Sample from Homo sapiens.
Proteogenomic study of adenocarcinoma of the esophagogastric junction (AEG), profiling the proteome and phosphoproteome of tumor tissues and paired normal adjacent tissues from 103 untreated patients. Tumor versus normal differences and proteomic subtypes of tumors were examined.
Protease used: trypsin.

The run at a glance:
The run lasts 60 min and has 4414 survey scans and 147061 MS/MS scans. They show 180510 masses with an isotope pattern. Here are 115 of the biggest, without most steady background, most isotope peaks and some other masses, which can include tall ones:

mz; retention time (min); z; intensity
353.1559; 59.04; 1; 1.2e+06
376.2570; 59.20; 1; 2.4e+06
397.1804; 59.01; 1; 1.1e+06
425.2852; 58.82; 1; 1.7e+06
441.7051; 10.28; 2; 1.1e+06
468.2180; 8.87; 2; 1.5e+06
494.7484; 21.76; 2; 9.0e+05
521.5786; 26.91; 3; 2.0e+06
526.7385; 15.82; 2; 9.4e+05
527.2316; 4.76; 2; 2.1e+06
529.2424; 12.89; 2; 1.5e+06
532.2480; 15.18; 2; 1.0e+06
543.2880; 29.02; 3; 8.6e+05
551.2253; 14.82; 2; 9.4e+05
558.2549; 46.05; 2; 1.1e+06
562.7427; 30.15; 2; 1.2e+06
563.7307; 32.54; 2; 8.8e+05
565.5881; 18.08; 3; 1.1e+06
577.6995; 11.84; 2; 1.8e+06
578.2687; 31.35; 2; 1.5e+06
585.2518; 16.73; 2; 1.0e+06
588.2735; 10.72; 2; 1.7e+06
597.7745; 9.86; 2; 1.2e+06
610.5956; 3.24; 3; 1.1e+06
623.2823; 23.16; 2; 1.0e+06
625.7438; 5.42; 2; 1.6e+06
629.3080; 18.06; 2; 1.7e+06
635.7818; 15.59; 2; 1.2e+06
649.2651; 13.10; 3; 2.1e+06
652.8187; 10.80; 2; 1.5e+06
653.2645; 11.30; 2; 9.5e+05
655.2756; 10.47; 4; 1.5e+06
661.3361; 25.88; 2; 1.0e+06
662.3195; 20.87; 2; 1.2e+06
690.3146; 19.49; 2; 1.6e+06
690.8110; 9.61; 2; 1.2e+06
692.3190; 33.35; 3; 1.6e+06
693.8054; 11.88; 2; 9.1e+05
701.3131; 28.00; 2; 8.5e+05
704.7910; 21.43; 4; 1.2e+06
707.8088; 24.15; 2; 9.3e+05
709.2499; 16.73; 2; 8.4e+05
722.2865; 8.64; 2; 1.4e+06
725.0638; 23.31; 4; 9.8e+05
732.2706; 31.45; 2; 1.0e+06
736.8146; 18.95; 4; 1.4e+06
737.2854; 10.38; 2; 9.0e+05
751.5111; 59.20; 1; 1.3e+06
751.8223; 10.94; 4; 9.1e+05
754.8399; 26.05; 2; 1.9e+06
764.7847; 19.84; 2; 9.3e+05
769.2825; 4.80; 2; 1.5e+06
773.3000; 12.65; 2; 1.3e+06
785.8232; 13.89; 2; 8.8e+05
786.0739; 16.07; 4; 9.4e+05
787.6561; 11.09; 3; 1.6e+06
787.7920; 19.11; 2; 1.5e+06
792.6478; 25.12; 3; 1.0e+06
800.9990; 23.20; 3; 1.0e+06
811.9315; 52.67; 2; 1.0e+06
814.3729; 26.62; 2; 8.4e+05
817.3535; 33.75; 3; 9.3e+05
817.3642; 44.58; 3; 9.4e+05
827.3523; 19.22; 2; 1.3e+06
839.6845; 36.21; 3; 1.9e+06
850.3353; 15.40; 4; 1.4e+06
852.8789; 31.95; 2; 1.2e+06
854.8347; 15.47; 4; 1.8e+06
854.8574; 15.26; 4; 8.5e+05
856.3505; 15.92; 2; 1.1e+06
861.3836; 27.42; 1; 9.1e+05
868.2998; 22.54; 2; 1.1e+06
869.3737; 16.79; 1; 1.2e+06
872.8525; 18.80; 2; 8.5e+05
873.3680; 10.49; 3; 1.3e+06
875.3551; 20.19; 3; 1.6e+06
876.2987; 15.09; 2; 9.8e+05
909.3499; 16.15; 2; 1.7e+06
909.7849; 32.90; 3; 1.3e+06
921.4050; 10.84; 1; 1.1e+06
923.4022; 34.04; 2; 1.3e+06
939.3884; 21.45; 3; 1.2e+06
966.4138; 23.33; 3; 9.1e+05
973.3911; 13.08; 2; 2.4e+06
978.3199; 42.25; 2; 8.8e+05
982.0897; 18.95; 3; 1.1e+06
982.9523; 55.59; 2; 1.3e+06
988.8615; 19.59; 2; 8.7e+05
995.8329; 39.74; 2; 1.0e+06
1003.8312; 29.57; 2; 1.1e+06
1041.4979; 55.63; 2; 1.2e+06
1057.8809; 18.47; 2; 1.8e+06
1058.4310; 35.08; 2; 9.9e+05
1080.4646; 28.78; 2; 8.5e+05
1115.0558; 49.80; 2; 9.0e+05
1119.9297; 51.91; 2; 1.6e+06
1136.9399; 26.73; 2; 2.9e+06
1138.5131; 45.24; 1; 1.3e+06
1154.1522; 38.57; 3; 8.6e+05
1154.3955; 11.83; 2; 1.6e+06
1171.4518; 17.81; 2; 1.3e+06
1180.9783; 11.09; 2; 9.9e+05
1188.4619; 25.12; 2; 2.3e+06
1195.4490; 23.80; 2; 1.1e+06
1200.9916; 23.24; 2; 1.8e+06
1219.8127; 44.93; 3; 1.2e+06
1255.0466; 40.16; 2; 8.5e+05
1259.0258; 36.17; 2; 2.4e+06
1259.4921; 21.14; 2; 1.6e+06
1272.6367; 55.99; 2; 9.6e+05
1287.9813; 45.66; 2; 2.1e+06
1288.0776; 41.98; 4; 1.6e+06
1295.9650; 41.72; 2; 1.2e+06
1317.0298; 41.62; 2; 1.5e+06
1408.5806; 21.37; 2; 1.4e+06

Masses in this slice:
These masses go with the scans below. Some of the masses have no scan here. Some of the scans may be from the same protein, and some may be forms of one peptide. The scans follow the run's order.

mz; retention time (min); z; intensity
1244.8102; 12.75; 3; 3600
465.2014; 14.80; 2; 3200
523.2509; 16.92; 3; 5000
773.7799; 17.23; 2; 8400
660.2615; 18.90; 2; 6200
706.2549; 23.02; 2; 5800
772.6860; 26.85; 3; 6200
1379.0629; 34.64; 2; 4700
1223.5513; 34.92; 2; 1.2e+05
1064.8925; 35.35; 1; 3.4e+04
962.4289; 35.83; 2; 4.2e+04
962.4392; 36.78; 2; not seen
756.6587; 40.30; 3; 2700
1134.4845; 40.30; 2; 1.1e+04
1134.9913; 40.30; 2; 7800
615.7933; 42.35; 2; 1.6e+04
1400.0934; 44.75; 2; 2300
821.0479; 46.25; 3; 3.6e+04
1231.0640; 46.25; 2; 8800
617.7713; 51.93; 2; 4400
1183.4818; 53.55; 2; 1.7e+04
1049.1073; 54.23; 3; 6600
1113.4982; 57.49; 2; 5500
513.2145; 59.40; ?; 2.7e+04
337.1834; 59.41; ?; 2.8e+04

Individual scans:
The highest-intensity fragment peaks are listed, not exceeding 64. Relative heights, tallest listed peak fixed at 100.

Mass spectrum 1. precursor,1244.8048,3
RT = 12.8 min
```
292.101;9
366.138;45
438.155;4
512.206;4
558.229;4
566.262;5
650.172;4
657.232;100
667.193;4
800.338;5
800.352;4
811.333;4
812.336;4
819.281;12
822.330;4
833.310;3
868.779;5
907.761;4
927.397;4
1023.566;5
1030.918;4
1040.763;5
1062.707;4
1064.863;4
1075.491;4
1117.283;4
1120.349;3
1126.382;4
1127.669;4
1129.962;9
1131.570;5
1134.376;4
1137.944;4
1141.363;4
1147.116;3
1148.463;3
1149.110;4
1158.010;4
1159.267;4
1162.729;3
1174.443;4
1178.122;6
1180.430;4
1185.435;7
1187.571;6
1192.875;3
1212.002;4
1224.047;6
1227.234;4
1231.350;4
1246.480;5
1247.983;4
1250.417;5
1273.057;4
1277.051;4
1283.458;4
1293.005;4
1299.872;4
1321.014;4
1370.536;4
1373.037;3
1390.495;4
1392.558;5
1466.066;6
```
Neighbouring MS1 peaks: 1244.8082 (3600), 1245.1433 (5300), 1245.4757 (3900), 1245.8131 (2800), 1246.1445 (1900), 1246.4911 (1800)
Peak labels: no assignments
Peptide candidates: not identified

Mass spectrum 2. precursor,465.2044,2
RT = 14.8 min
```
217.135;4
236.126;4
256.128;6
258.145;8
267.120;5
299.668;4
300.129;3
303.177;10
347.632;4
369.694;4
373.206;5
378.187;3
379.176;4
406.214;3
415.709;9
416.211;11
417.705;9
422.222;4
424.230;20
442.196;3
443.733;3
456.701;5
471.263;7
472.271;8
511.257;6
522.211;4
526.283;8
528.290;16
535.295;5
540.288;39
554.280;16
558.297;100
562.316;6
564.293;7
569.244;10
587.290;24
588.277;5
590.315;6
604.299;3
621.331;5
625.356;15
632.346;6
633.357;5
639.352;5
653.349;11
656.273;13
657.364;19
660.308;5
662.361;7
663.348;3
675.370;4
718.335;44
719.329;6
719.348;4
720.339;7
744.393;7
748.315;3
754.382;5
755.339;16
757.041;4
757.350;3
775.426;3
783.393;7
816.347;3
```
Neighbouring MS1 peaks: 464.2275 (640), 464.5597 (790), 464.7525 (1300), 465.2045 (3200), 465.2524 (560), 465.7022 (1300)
Peak labels: 256.128 = b3-H2O, 303.177 = y3, 416.211 = precursor-H3PO4²⁺, 456.701 = precursor-NH3²⁺, 471.263 = y5-H3PO4, 558.297 = y6-H3PO4, 569.244 = y5, 656.273 = y6, 657.364 = y7-H3PO4, 744.393 = y8-H3PO4, 755.339 = y7
Peptide candidates:
1) SSVSS(ph)VGAR, 98%
From: FERM domain-containing protein 8 (FRMD8, Q9BZ67) (or a close relative)

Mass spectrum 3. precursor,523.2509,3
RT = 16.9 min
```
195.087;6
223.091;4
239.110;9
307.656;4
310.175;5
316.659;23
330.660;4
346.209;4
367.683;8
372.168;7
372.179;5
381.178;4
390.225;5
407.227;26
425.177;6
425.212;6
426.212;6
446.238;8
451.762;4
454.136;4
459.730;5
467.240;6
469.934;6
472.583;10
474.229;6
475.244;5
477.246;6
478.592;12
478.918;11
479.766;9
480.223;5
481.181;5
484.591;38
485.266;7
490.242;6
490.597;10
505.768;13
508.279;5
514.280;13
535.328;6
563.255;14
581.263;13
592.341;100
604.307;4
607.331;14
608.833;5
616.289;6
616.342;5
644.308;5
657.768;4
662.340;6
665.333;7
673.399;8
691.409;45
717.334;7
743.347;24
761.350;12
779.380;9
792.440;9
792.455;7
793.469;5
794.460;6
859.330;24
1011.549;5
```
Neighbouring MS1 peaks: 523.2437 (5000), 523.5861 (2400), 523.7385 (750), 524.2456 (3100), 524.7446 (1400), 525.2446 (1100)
Peak labels: 239.110 = b2, 310.175 = y2, 346.209 = y6²⁺, 407.227 = y3, 425.212 = b4, 446.238 = int(GKPY), 479.766 = y9-H3PO4²⁺, 490.597 = precursor-H3PO4³⁺, 535.328 = y4, 581.263 = b11²⁺, 592.341 = y5, 616.342 = y12-H3PO4²⁺, 662.340 = b13-H3PO4²⁺, 665.333 = y12²⁺, 691.409 = y6, 792.455 = y7, 859.330 = b8-H2O
Peptide candidates:
1) THSVSS(ph)PTVGKPYK, 90%
2) THSVS(ph)SPTVGKPYK, 5%
Same sequence; the site is what is uncertain.
From: Zinc finger protein Eos (IKZF4, Q9H2S9)

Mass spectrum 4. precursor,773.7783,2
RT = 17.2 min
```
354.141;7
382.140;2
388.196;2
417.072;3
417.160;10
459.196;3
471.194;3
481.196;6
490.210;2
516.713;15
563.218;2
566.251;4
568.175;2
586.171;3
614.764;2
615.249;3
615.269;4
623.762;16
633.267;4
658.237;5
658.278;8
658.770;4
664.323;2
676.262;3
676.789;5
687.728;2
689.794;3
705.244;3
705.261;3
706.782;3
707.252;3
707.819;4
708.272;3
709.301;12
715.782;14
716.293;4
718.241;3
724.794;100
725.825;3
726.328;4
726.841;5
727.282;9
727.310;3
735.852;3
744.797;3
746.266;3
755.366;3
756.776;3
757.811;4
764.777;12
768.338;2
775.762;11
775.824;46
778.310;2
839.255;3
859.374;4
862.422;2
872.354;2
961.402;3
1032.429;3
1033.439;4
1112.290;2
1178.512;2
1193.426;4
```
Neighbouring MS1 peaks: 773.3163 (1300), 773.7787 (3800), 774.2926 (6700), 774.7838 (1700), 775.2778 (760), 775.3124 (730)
Peak labels: 354.141 = b3, 417.160 = y4-H3PO4, 471.194 = int(HAFD), 481.196 = b8²⁺, 516.713 = b9²⁺, 566.251 = b10²⁺, 568.175 = y5-H2O, 586.171 = y5, 614.764 = b11-H2O²⁺, 615.269 = b11-H2O²⁺ M+1, 623.762 = b11²⁺, 658.278 = b12-H3PO4²⁺, 705.261 = y12²⁺, 707.252 = b12²⁺, 709.301 = b6, 724.794 = precursor-H3PO4²⁺, 764.777 = precursor-H2O²⁺, 961.402 = b8, 1032.429 = b9, 1033.439 = b9 M+1, 1193.426 = y10
Peptide candidates:
1) HSEHAFDHAVDS(ph)D, 99%
From: Ectonucleoside triphosphate diphosphohydrolase 3 (ENTPD3, O75355)

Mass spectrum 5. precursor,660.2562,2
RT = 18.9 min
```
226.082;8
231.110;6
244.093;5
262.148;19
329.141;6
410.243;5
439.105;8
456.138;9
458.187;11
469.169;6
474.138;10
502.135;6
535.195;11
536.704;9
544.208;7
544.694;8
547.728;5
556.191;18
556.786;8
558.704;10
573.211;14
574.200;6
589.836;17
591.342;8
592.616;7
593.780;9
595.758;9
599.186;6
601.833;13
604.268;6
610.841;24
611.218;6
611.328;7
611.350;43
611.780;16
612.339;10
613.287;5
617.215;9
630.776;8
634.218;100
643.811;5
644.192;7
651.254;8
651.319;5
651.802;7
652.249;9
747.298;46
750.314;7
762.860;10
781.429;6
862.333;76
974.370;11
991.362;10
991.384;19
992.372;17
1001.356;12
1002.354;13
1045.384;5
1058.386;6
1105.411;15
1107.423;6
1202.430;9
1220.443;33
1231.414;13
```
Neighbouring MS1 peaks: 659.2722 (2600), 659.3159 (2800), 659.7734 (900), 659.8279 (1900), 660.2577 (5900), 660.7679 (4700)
Peak labels: 226.082 = int(NE-H2O), 244.093 = int(NE), 262.148 = y2, 329.141 = b3, 458.187 = b4, 544.208 = y8-H2O²⁺, 544.694 = y8-NH3²⁺, 556.191 = b5-NH3, 573.211 = b5, 634.218 = y4, 651.254 = precursor-H2O²⁺, 747.298 = y5, 862.333 = y6, 991.384 = y7, 1058.386 = b8, 1105.411 = y8, 1202.430 = y9-H2O, 1220.443 = y9
Peptide candidates:
1) VDNEDIY(ph)ESR, 99%
From: Tyrosine-protein kinase FRK (FRK, P42685)

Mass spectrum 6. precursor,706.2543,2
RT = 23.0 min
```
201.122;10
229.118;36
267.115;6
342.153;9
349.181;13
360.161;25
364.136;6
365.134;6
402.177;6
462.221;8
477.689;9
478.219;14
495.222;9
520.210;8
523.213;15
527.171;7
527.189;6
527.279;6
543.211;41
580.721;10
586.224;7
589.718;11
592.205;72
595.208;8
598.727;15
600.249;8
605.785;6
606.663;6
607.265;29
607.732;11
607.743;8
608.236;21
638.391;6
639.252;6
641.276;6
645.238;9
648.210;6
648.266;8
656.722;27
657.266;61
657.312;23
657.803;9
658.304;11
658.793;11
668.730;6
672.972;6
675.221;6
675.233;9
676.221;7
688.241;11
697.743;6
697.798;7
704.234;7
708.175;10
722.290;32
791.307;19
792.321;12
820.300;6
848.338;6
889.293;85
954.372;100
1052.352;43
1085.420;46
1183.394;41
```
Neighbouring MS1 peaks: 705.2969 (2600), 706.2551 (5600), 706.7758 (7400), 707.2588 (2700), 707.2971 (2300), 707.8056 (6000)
Peak labels: 201.122 = a2, 229.118 = b2, 342.153 = b3-H2O, 349.181 = y3, 360.161 = b3, 477.689 = y8-H3PO4²⁺, 478.219 = y4, 495.222 = a4, 523.213 = b4, 543.211 = y9-H3PO4²⁺, 592.205 = y9²⁺, 607.265 = y5, 607.732 = y10-H3PO4²⁺, 648.210 = y10-NH3²⁺, 656.722 = y10²⁺, 657.266 = precursor-H3PO4²⁺, 697.743 = precursor-NH3²⁺, 722.290 = y6, 791.307 = y7-H3PO4, 889.293 = y7, 954.372 = y8-H3PO4, 1052.352 = y8, 1085.420 = y9-H3PO4, 1183.394 = y9
Peptide candidates:
1) VEMYS(ph)DEESSR, 99%
From: Zinc finger protein Eos (IKZF4, Q9H2S9)

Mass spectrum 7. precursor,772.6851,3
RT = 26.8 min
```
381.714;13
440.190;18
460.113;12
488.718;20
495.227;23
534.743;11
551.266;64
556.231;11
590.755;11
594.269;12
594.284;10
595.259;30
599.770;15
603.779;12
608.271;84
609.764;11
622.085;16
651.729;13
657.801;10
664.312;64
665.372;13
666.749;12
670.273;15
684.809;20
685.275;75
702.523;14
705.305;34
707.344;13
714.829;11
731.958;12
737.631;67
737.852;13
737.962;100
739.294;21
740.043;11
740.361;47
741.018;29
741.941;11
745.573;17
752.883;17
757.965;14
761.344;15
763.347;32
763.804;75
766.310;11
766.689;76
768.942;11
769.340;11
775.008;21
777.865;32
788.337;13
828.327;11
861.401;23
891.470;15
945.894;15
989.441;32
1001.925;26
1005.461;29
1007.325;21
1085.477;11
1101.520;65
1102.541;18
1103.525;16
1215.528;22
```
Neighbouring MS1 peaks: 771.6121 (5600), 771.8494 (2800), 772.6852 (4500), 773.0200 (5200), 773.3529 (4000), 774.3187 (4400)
Peak labels: 381.714 = b7-H3PO4²⁺, 495.227 = b8²⁺, 534.743 = b9-H2O²⁺, 551.266 = y10²⁺, 595.259 = b4, 608.271 = b10²⁺, 664.312 = y12²⁺, 665.372 = b6-H3PO4, 763.347 = b6, 766.689 = precursor-H2O³⁺, 861.401 = y16²⁺, 891.470 = b8-H3PO4, 989.441 = b8, 1085.477 = b19²⁺, 1101.520 = y10, 1215.528 = b10
Peptide candidates:
1) EKRT(ph)PAPEPEPC(cam)EASELPAK, 90%
From: Cip1-interacting zinc finger protein (CIZ1, Q9ULV3)

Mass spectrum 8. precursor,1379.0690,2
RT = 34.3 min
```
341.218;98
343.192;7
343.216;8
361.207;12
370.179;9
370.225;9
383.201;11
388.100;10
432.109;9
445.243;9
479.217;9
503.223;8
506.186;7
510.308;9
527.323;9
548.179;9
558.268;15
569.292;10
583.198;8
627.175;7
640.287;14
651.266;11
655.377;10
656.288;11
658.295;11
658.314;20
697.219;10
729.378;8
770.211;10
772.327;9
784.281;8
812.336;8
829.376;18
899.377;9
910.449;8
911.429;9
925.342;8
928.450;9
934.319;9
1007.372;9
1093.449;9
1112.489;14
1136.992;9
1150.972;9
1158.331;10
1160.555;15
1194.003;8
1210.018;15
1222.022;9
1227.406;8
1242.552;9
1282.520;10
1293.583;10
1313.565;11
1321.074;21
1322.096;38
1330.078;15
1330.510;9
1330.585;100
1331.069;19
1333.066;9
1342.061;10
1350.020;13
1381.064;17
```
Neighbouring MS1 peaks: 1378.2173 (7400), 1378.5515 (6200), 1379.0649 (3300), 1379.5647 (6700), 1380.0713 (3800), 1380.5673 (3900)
Peak labels: 341.218 = y3, 506.186 = int(FDNE), 527.323 = y5, 640.287 = b6-H2O, 655.377 = y6, 658.295 = b6, 812.336 = b8-NH3, 829.376 = b8, 928.450 = b9, 1112.489 = b11-H3PO4, 1330.078 = precursor-H3PO4²⁺
Peptide candidates:
1) EKDVADGNVS(ph)DFDNEEEEQSVPPK, 90%
From: TELO2-interacting protein 1 homolog (TTI1, O43156)

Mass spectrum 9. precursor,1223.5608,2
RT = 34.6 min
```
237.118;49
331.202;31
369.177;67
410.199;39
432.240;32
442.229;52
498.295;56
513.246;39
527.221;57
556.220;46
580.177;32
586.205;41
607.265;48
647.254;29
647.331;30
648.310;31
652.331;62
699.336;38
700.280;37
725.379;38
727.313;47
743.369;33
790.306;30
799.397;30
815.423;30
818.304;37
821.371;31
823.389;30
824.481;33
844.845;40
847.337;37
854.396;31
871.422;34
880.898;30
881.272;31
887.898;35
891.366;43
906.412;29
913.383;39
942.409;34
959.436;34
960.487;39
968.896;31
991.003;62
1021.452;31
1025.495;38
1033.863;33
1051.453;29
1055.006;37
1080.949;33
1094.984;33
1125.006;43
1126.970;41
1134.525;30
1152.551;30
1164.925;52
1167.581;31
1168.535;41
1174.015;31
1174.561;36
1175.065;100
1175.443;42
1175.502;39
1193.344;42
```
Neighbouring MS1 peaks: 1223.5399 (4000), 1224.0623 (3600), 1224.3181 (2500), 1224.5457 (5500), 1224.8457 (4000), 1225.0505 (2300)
Peak labels: no assignments
Peptide candidates: unassigned

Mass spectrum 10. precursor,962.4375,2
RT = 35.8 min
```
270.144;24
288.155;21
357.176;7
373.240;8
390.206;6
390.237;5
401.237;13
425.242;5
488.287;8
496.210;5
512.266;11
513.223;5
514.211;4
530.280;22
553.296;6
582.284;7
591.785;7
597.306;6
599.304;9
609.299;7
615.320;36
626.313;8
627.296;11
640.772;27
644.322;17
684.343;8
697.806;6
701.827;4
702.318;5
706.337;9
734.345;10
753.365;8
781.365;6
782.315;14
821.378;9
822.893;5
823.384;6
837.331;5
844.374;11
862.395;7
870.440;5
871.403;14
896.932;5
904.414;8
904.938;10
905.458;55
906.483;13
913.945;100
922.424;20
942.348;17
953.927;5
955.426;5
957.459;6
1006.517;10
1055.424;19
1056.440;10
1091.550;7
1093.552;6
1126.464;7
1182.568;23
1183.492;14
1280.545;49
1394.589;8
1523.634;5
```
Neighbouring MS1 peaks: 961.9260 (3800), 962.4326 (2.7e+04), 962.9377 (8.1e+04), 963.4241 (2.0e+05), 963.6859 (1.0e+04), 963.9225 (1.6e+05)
Peak labels: 270.144 = b3-H2O, 288.155 = b3, 357.176 = int(IEN), 390.206 = y3, 401.237 = b4, 512.266 = b5-H2O, 530.280 = b5, 591.785 = y11-H3PO4²⁺, 597.306 = y5-H2O, 615.320 = y5, 626.313 = b6-H2O, 627.296 = b6-NH3, 640.772 = y11²⁺, 644.322 = b6, 684.343 = y6-H3PO4, 697.806 = y12²⁺, 781.365 = b8-NH3, 782.315 = y6, 844.374 = y7-H3PO4, 942.348 = y7, 953.927 = precursor-NH3²⁺, 957.459 = y8-H3PO4, 1055.424 = y8, 1126.464 = y9, 1182.568 = y11-H3PO4, 1183.492 = y10, 1280.545 = y11, 1394.589 = y12, 1523.634 = y13
Peptide candidates:
1) STVIENPGALC(cam)S(ph)PQSQR, 99%
From: Tyrosine-protein kinase FRK (FRK, P42685)

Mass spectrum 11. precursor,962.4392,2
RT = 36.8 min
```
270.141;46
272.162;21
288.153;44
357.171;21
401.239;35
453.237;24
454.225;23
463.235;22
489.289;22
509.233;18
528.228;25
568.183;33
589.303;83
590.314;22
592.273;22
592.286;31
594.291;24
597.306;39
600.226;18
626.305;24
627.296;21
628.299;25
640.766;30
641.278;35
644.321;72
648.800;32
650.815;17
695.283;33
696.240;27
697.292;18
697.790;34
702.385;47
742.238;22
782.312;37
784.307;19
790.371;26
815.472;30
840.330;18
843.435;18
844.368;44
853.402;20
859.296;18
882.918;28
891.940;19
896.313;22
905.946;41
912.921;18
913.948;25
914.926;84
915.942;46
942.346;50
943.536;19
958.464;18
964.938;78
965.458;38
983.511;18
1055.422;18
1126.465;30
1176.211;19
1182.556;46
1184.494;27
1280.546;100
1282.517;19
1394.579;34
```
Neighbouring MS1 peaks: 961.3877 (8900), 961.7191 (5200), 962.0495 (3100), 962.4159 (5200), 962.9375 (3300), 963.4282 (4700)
Same precursor as scan 10. A modification may sit on another residue here, which would move the fragments between the two sites. Shared peaks include scan 10's y6, y7, y8, y9, y11, y11²⁺, y12 and y12²⁺.
Peak labels: 270.141 = b3-H2O, 288.153 = b3, 401.239 = b4, 454.225 = int(IENP), 597.306 = y5-H3PO4, 626.305 = b6-H2O, 627.296 = b6-NH3, 640.766 = y11²⁺, 644.321 = b6, 648.800 = y12-H3PO4²⁺, 695.283 = y5, 697.790 = y12²⁺, 782.312 = y6, 844.368 = y7-H3PO4, 942.346 = y7, 1055.422 = y8, 1126.465 = y9, 1182.556 = y11-H3PO4, 1280.546 = y11, 1394.579 = y12
Peptide candidates:
1) STVIENPGALC(cam)SPQS(ph)QR, 99%
From: Tyrosine-protein kinase FRK (FRK, P42685)

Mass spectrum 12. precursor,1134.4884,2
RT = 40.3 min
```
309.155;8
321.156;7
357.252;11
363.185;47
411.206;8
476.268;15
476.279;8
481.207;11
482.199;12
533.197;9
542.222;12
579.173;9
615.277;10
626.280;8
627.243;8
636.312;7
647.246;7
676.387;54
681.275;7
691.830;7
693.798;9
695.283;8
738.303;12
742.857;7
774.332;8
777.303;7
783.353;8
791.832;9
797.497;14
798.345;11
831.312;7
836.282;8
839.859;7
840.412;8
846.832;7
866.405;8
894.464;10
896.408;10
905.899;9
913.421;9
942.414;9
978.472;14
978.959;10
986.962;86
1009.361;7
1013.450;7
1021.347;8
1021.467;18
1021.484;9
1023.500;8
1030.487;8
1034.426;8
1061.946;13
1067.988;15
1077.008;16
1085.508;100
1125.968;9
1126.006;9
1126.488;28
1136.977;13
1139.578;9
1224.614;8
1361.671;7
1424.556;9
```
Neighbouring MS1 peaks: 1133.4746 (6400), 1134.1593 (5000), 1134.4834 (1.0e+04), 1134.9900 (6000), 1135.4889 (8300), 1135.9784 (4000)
Peak labels: 363.185 = y3, 476.268 = y4, 481.207 = b6-H3PO4, 579.173 = b6, 676.387 = y6, 738.303 = b8-H3PO4, 831.312 = b16-H2O²⁺, 836.282 = b8, 986.962 = y18²⁺, 1021.484 = y19-H3PO4²⁺, 1061.946 = y19-NH3²⁺, 1085.508 = precursor-H3PO4²⁺, 1125.968 = precursor-NH3²⁺, 1224.614 = y11, 1361.671 = y12
Peptide candidates:
1) AGS(ph)PGEEQAHSC(cam)STLSLLSEK, 90%
From: Regulator of telomere elongation helicase 1 (RTEL1, Q9NZ71)

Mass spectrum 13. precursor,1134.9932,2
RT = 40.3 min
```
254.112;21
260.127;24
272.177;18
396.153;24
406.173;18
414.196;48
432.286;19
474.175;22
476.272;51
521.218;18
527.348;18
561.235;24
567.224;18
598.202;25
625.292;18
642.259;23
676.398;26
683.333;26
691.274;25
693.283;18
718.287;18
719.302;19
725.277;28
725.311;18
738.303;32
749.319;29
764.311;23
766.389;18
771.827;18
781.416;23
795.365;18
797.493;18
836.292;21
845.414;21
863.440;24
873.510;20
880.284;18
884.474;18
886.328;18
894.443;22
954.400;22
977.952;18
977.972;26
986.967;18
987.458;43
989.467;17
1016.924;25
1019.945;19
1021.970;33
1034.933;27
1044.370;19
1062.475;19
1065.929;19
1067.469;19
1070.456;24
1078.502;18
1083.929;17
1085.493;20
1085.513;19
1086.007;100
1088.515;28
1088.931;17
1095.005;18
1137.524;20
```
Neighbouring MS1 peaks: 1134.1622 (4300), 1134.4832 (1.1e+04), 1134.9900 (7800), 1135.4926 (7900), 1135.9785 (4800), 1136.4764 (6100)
Peak labels: 476.272 = y4, 676.398 = y6, 691.274 = b14-H3PO4²⁺, 738.303 = b8-H3PO4, 836.292 = b8, 845.414 = y15²⁺, 873.510 = y8-NH3, 977.972 = y18-H2O²⁺, 986.967 = y18²⁺, 1044.370 = b10, 1070.456 = y19²⁺, 1085.513 = precursor-H3PO4²⁺, 1086.007 = precursor-H3PO4²⁺ M+1
Peptide candidates:
1) AGS(ph)PGEEQAHSC(cam)STLSLLSEK via the M+1 peak, 45%
2) AGSPGEEQAHS(ph)C(cam)STLSLLSEK via the M+1 peak, 5%
Same sequence; the site is what is uncertain.
From: Regulator of telomere elongation helicase 1 (RTEL1, Q9NZ71), if the peptide is right

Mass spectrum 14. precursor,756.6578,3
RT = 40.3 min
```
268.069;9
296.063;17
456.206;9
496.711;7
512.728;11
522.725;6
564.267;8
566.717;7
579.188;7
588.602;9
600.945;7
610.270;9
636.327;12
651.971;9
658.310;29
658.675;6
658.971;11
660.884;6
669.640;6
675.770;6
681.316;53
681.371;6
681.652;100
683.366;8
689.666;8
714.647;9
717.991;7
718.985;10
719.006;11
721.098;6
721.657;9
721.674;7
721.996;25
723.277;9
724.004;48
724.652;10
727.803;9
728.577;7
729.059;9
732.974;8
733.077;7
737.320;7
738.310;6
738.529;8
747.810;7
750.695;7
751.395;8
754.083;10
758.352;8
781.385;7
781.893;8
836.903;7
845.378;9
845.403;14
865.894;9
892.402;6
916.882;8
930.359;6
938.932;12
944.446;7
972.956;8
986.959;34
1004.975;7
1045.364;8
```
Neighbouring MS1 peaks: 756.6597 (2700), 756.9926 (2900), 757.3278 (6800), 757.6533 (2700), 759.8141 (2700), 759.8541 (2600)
Peak labels: 268.069 = a3, 296.063 = b3, 579.188 = b6, 658.310 = y18³⁺, 724.004 = precursor-H3PO4³⁺, 738.310 = b8-H3PO4, 747.810 = b15-H3PO4²⁺, 836.903 = y15-NH3²⁺, 845.403 = y15²⁺, 986.959 = y18²⁺
Peptide candidates:
1) AGS(ph)PGEEQAHSC(cam)STLSLLSEK, 60%
From: Regulator of telomere elongation helicase 1 (RTEL1, Q9NZ71), if the peptide is right

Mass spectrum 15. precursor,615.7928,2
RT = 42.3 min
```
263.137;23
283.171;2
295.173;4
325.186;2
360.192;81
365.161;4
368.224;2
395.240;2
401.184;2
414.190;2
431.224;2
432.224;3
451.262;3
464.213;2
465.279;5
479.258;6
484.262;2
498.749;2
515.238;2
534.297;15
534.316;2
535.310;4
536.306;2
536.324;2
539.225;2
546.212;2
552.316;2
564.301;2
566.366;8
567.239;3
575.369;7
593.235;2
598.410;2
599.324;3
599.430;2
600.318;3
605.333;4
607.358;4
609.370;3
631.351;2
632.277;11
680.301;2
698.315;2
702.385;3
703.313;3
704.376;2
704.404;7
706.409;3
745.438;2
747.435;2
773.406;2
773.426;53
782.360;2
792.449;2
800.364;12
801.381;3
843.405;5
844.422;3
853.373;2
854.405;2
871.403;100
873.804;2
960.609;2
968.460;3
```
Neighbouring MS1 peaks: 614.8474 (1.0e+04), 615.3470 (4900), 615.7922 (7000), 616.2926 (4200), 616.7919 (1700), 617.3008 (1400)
Peak labels: no assignments
Peptide candidates: no reliable match

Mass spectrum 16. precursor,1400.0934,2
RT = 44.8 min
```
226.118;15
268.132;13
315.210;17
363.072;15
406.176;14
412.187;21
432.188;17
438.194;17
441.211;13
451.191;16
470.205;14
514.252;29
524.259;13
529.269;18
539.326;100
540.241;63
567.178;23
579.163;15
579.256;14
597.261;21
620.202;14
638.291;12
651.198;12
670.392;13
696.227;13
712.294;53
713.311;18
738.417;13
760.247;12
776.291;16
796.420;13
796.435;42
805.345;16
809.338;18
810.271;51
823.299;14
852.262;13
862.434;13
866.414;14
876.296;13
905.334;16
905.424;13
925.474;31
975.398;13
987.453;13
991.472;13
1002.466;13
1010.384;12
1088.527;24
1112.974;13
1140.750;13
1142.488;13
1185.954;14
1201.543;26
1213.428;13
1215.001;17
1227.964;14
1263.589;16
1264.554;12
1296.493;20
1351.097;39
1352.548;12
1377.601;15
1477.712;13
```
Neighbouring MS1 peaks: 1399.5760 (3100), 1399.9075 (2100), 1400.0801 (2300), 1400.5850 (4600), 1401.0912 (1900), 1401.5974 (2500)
Peak labels: 514.252 = int(PESSL), 539.326 = y5, 540.241 = b7-H3PO4, 567.178 = b6, 597.261 = b8-H3PO4, 620.202 = b7-H2O, 712.294 = b9-H3PO4, 796.435 = y7, 809.338 = b10-H3PO4, 810.271 = b9, 925.474 = y8, 1088.527 = y9, 1264.554 = y24-NH3²⁺, 1351.097 = precursor-H3PO4²⁺
Peptide candidates:
1) S(ph)SGSPAAGDPESSLC(cam)VEYEQEPVPAR, 70%
2) SSGS(ph)PAAGDPESSLC(cam)VEYEQEPVPAR, 15%
Same sequence; the site is what is uncertain.
From: Regulator of telomere elongation helicase 1 (RTEL1, Q9NZ71)

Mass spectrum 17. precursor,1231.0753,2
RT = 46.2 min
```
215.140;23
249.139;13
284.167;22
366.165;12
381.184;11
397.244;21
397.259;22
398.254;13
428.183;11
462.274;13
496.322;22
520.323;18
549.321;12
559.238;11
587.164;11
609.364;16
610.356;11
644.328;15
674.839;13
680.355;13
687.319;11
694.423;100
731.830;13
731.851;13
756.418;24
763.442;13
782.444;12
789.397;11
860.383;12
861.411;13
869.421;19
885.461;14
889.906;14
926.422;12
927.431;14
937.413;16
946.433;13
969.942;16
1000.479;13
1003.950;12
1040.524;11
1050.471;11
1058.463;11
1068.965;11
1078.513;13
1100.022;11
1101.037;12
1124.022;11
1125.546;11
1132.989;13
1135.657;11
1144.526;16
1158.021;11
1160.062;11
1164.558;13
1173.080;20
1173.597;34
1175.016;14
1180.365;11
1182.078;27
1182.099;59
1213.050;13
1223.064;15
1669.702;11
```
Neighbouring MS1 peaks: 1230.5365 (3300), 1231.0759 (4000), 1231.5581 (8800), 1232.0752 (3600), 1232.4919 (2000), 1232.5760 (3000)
Peak labels: 215.140 = b2, 284.167 = y2, 397.259 = y3, 496.322 = y4, 609.364 = b6-H2O, 694.423 = y6, 756.418 = b7, 763.442 = y7-H3PO4, 861.411 = y7, 885.461 = b8, 1000.479 = b9, 1040.524 = b19-H3PO4²⁺, 1058.463 = y18-H2O²⁺, 1124.022 = y19²⁺, 1125.546 = y20-H3PO4²⁺, 1158.021 = b20²⁺, 1182.099 = precursor-H3PO4²⁺
Peptide candidates:
1) LTLEGLEEDDDDRVS(ph)PTVLHK, 99%
From: Glycerophosphocholine phosphodiesterase GPCPD1 (GPCPD1, Q9NPB8)

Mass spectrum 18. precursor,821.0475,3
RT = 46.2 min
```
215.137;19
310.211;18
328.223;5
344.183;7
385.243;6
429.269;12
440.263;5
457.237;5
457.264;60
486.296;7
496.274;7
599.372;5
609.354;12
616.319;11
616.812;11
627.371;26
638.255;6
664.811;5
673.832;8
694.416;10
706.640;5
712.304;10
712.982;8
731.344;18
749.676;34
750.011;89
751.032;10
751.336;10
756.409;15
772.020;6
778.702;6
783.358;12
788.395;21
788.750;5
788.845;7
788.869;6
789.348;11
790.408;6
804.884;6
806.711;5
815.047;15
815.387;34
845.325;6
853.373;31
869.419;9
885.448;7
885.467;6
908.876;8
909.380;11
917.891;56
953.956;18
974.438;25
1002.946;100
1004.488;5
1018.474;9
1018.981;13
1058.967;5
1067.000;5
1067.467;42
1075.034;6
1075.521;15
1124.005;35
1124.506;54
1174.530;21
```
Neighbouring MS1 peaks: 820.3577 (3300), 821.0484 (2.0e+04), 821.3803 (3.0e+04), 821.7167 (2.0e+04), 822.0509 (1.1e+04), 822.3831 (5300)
Same neutral mass as scan 17, in a different charge state and at about the same time. The peaks in common include that scan's b2, b7, b8, y6 and y19²⁺.
Peak labels: 215.137 = b2, 310.211 = b3-H2O, 328.223 = b3, 344.183 = int(TLE), 429.269 = a4, 457.264 = b4, 496.274 = b5-H2O, 599.372 = a6, 609.354 = b6-H2O, 616.319 = y10²⁺, 627.371 = b6, 664.811 = y11-H2O²⁺, 673.832 = y11²⁺, 694.416 = y6, 731.344 = y12²⁺, 749.676 = y19³⁺, 750.011 = y19³⁺ M+1, 751.336 = b13²⁺, 756.409 = b7, 783.358 = y20³⁺, 788.395 = precursor-H3PO4³⁺, 788.845 = y13²⁺, 789.348 = y13²⁺ M+1, 815.047 = precursor-H2O³⁺, 815.387 = precursor-NH3³⁺, 853.373 = y14²⁺, 885.448 = b8, 908.876 = y15-H2O²⁺, 909.380 = y15-NH3²⁺, 917.891 = y15²⁺, 953.956 = y17-H3PO4²⁺, 974.438 = y16²⁺, 1002.946 = y17²⁺, 1018.474 = y18-H3PO4²⁺, 1018.981 = y18-H3PO4²⁺ M+1, 1058.967 = y18-NH3²⁺, 1067.467 = y18²⁺, 1075.034 = y19-H3PO4²⁺, 1124.005 = y19²⁺, 1124.506 = y19²⁺ M+1, 1174.530 = y20²⁺
Peptide candidates:
1) LTLEGLEEDDDDRVS(ph)PTVLHK, 95%
From: Glycerophosphocholine phosphodiesterase GPCPD1 (GPCPD1, Q9NPB8)

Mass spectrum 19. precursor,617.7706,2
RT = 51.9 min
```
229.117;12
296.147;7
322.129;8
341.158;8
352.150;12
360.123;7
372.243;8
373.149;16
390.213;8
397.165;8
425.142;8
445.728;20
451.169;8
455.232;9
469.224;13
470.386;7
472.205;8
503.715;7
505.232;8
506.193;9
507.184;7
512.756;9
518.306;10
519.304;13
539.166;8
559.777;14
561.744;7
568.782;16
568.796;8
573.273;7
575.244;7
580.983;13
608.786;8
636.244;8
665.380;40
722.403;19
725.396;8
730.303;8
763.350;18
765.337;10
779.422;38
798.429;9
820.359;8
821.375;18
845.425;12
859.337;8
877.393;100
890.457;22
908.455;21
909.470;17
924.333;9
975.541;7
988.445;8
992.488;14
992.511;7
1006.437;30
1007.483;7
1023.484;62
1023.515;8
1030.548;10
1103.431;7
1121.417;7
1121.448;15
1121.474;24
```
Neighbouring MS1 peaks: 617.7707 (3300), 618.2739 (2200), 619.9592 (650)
Peak labels: 229.117 = b2, 390.213 = y7-H3PO4²⁺, 397.165 = b4-H2O, 469.224 = y3, 472.205 = b5, 503.715 = y8²⁺, 518.306 = y4-H3PO4, 568.796 = precursor-H3PO4²⁺, 665.380 = y5-H3PO4, 722.403 = y6-H3PO4, 763.350 = y5, 779.422 = y7-H3PO4, 820.359 = y6, 877.393 = y7, 908.455 = y8-H3PO4, 988.445 = y8-H2O, 1006.437 = y8, 1023.484 = y9-H3PO4, 1121.474 = y9
Peptide candidates:
1) LDEGGFFLT(ph)R, 99%
From: Tyrosine-protein kinase FRK (FRK, P42685)

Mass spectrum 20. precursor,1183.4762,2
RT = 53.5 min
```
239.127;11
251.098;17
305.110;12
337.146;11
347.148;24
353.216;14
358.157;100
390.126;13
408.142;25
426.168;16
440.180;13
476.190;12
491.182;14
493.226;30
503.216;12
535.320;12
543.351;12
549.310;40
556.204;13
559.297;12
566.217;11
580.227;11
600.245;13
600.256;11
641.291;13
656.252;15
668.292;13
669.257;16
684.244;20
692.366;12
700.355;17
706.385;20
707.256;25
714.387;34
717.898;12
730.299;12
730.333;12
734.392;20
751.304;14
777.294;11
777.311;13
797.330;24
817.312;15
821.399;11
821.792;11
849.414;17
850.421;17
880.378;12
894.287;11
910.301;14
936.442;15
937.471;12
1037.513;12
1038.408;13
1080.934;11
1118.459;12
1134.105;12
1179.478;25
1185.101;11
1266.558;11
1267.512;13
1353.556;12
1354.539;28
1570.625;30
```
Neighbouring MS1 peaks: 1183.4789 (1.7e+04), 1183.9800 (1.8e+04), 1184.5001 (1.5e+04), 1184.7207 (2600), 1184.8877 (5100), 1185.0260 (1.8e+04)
Peak labels: 358.157 = b3, 440.180 = int(YFE), 503.216 = b4-H2O, 549.310 = y4, 668.292 = b5, 734.392 = y6, 797.330 = b6, 849.414 = y7, 850.421 = y7 M+1, 880.378 = b7-H2O, 936.442 = y8, 1179.478 = y9, 1353.556 = y11
Peptide candidates:
1) LEDYFETDSSY(ph)SDANNFIR, 45%
2) LEDYFETDS(ph)SYSDANNFIR, 30%
3) LEDYFETDSS(ph)YSDANNFIR, 15%
Same sequence; the site is what is uncertain.
From: Tyrosine-protein kinase FRK (FRK, P42685)

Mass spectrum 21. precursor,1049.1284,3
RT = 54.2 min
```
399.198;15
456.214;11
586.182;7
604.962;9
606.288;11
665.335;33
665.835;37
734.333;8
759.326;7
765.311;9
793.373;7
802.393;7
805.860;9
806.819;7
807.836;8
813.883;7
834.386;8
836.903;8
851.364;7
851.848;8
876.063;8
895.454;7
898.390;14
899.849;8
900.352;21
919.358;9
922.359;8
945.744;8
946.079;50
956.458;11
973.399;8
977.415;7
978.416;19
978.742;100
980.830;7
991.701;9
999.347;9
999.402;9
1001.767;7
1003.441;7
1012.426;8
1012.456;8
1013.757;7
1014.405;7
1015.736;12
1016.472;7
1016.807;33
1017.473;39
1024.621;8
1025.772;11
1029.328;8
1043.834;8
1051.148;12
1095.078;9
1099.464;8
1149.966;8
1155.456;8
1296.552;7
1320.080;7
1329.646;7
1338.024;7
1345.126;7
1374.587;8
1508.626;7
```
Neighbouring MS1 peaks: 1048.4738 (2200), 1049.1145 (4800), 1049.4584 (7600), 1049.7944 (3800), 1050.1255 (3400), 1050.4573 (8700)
Peak labels: 399.198 = b4, 456.214 = b5, 665.335 = y12²⁺, 665.835 = y12²⁺ M+1, 898.390 = y16²⁺, 899.849 = b17-H2O²⁺, 900.352 = b17-NH3²⁺, 977.415 = y18²⁺, 1001.767 = y27³⁺, 1016.472 = precursor-H3PO4³⁺, 1099.464 = b21²⁺, 1329.646 = y12
Peptide candidates:
1) AAQQGEPHPEFSADS(ph)PSPGLNMELEDIAK, 35%
2) AAQQGEPHPEFSADSPS(ph)PGLNMELEDIAK, 20%
Same sequence; the site is what is uncertain.
From: Regulator of telomere elongation helicase 1 (RTEL1, Q9NZ71), if the peptide is right

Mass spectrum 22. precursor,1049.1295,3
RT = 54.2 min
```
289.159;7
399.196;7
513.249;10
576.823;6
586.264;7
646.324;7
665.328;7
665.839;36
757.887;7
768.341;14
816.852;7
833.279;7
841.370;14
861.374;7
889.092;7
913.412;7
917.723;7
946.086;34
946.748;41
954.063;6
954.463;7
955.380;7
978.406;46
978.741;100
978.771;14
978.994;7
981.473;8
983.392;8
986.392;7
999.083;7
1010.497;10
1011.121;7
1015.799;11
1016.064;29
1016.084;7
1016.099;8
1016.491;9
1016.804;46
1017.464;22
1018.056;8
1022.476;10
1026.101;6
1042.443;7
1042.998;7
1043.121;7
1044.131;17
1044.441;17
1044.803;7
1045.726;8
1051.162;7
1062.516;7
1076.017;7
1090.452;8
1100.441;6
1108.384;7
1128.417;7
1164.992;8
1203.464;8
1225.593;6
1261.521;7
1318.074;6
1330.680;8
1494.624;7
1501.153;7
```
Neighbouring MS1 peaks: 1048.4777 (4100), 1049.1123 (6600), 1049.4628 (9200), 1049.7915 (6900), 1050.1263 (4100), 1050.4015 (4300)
Peak labels: 399.196 = b4, 665.328 = y12²⁺, 816.852 = b16-NH3²⁺, 1016.491 = precursor-H3PO4³⁺, 1042.443 = b20²⁺, 1043.121 = precursor-H2O³⁺, 1062.516 = y9, 1090.452 = b21-H2O²⁺, 1164.992 = b22²⁺
Peptide candidates:
1) AAQQGEPHPEFSADSPS(ph)PGLNMELEDIAK, 30%
2) AAQQGEPHPEFSADS(ph)PSPGLNMELEDIAK, 25%
3) AAQQGEPHPEFS(ph)ADSPSPGLNMELEDIAK, 5%
Same sequence; the site is what is uncertain.
From: Regulator of telomere elongation helicase 1 (RTEL1, Q9NZ71), if the peptide is right

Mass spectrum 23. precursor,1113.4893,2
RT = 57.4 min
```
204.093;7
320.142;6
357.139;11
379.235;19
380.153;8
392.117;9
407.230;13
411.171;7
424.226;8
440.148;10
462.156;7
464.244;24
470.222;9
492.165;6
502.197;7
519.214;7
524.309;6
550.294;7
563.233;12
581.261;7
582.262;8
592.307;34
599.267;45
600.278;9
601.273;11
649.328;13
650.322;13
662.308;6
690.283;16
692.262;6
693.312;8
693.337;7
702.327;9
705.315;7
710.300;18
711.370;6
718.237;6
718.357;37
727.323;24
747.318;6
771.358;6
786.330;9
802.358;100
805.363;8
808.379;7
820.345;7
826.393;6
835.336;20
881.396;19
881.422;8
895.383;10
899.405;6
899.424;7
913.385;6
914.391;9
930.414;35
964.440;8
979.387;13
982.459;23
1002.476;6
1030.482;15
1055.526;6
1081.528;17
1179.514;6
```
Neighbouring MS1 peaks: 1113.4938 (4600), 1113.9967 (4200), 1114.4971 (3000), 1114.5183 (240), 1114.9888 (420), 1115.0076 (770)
Peak labels: 357.139 = int(PGDS), 392.117 = b3, 407.230 = b4-H3PO4, 464.244 = b5-H3PO4, 470.222 = int(PGDSL), 592.307 = b6-H3PO4, 599.267 = int(PGDSLE), 649.328 = b7-H3PO4, 690.283 = b6, 705.315 = y7, 747.318 = b7, 802.358 = y8, 899.424 = b9-H3PO4, 913.385 = y9-NH3, 930.414 = y9, 979.387 = b9-H2O, 1179.514 = b11-H2O
Peptide candidates:
1) (pyro)-QLS(ph)LGQGSYTVVQPGDSLEQG, 90%
From: FERM domain-containing protein 8 (FRMD8, Q9BZ67)

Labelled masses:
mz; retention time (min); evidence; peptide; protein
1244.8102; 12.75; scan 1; unassigned; -
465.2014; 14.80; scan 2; SSVSS(ph)VGAR; FRMD8 (or a close relative)
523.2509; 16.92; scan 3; THSVSS(ph)PTVGKPYK (site uncertain); IKZF4
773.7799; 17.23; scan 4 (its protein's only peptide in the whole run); HSEHAFDHAVDS(ph)D; ENTPD3 (rests on one peptide)
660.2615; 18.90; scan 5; VDNEDIY(ph)ESR; FRK
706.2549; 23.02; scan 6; VEMYS(ph)DEESSR; IKZF4
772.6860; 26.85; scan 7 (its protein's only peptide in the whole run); EKRT(ph)PAPEPEPC(cam)EASELPAK; CIZ1 (rests on one peptide)
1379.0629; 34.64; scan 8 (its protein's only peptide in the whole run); EKDVADGNVS(ph)DFDNEEEEQSVPPK; TTI1 (rests on one peptide)
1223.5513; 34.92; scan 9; unassigned; -
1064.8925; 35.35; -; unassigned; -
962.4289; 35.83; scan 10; STVIENPGALC(cam)S(ph)PQSQR; FRK
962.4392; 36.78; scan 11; STVIENPGALC(cam)SPQS(ph)QR; FRK
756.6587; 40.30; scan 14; AGS(ph)PGEEQAHSC(cam)STLSLLSEK (uncertain); RTEL1, if the peptide is right
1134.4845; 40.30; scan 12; AGS(ph)PGEEQAHSC(cam)STLSLLSEK; RTEL1
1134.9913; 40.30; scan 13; AGS(ph)PGEEQAHSC(cam)STLSLLSEK via the M+1 peak (only a guess); RTEL1, if the peptide is right
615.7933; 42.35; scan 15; unassigned; -
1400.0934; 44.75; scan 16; S(ph)SGSPAAGDPESSLC(cam)VEYEQEPVPAR (site uncertain); RTEL1
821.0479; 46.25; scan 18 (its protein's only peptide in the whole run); LTLEGLEEDDDDRVS(ph)PTVLHK; GPCPD1 (rests on one peptide)
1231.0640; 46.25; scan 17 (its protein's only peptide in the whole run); LTLEGLEEDDDDRVS(ph)PTVLHK; GPCPD1 (rests on one peptide)
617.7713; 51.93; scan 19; LDEGGFFLT(ph)R; FRK
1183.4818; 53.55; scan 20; LEDYFETDSSY(ph)SDANNFIR (site uncertain); FRK
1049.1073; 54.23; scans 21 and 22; AAQQGEPHPEFSADS(ph)PSPGLNMELEDIAK (only a guess); RTEL1, if the peptide is right
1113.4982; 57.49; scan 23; (pyro)-QLS(ph)LGQGSYTVVQPGDSLEQG; FRMD8
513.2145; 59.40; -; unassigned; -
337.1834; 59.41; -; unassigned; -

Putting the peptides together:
- Scans 2 and 23: 2 peptides of FERM domain-containing protein 8 (FRMD8, Q9BZ67). These scans cover residues 20-28 and 444-464 of its 464 residues. 1 of the peptides could also come from a close relative.
- Scans 3 and 6: 2 peptides of Zinc finger protein Eos (IKZF4, Q9H2S9). These scans cover residues 101-111 and 236-249 of its 585 residues.
- Scans 5, 10, 11, 19 and 20: 4 peptides of Tyrosine-protein kinase FRK (FRK, P42685). These scans cover residues 26-42, 170-179, 381-390 and 487-505 of its 505 residues.
- Scans 12 and 16: 2 peptides of Regulator of telomere elongation helicase 1 (RTEL1, Q9NZ71). These scans cover residues 803-828 and 845-865 of its 1219 residues. Scans 13, 14, 21 and 22 may belong here too.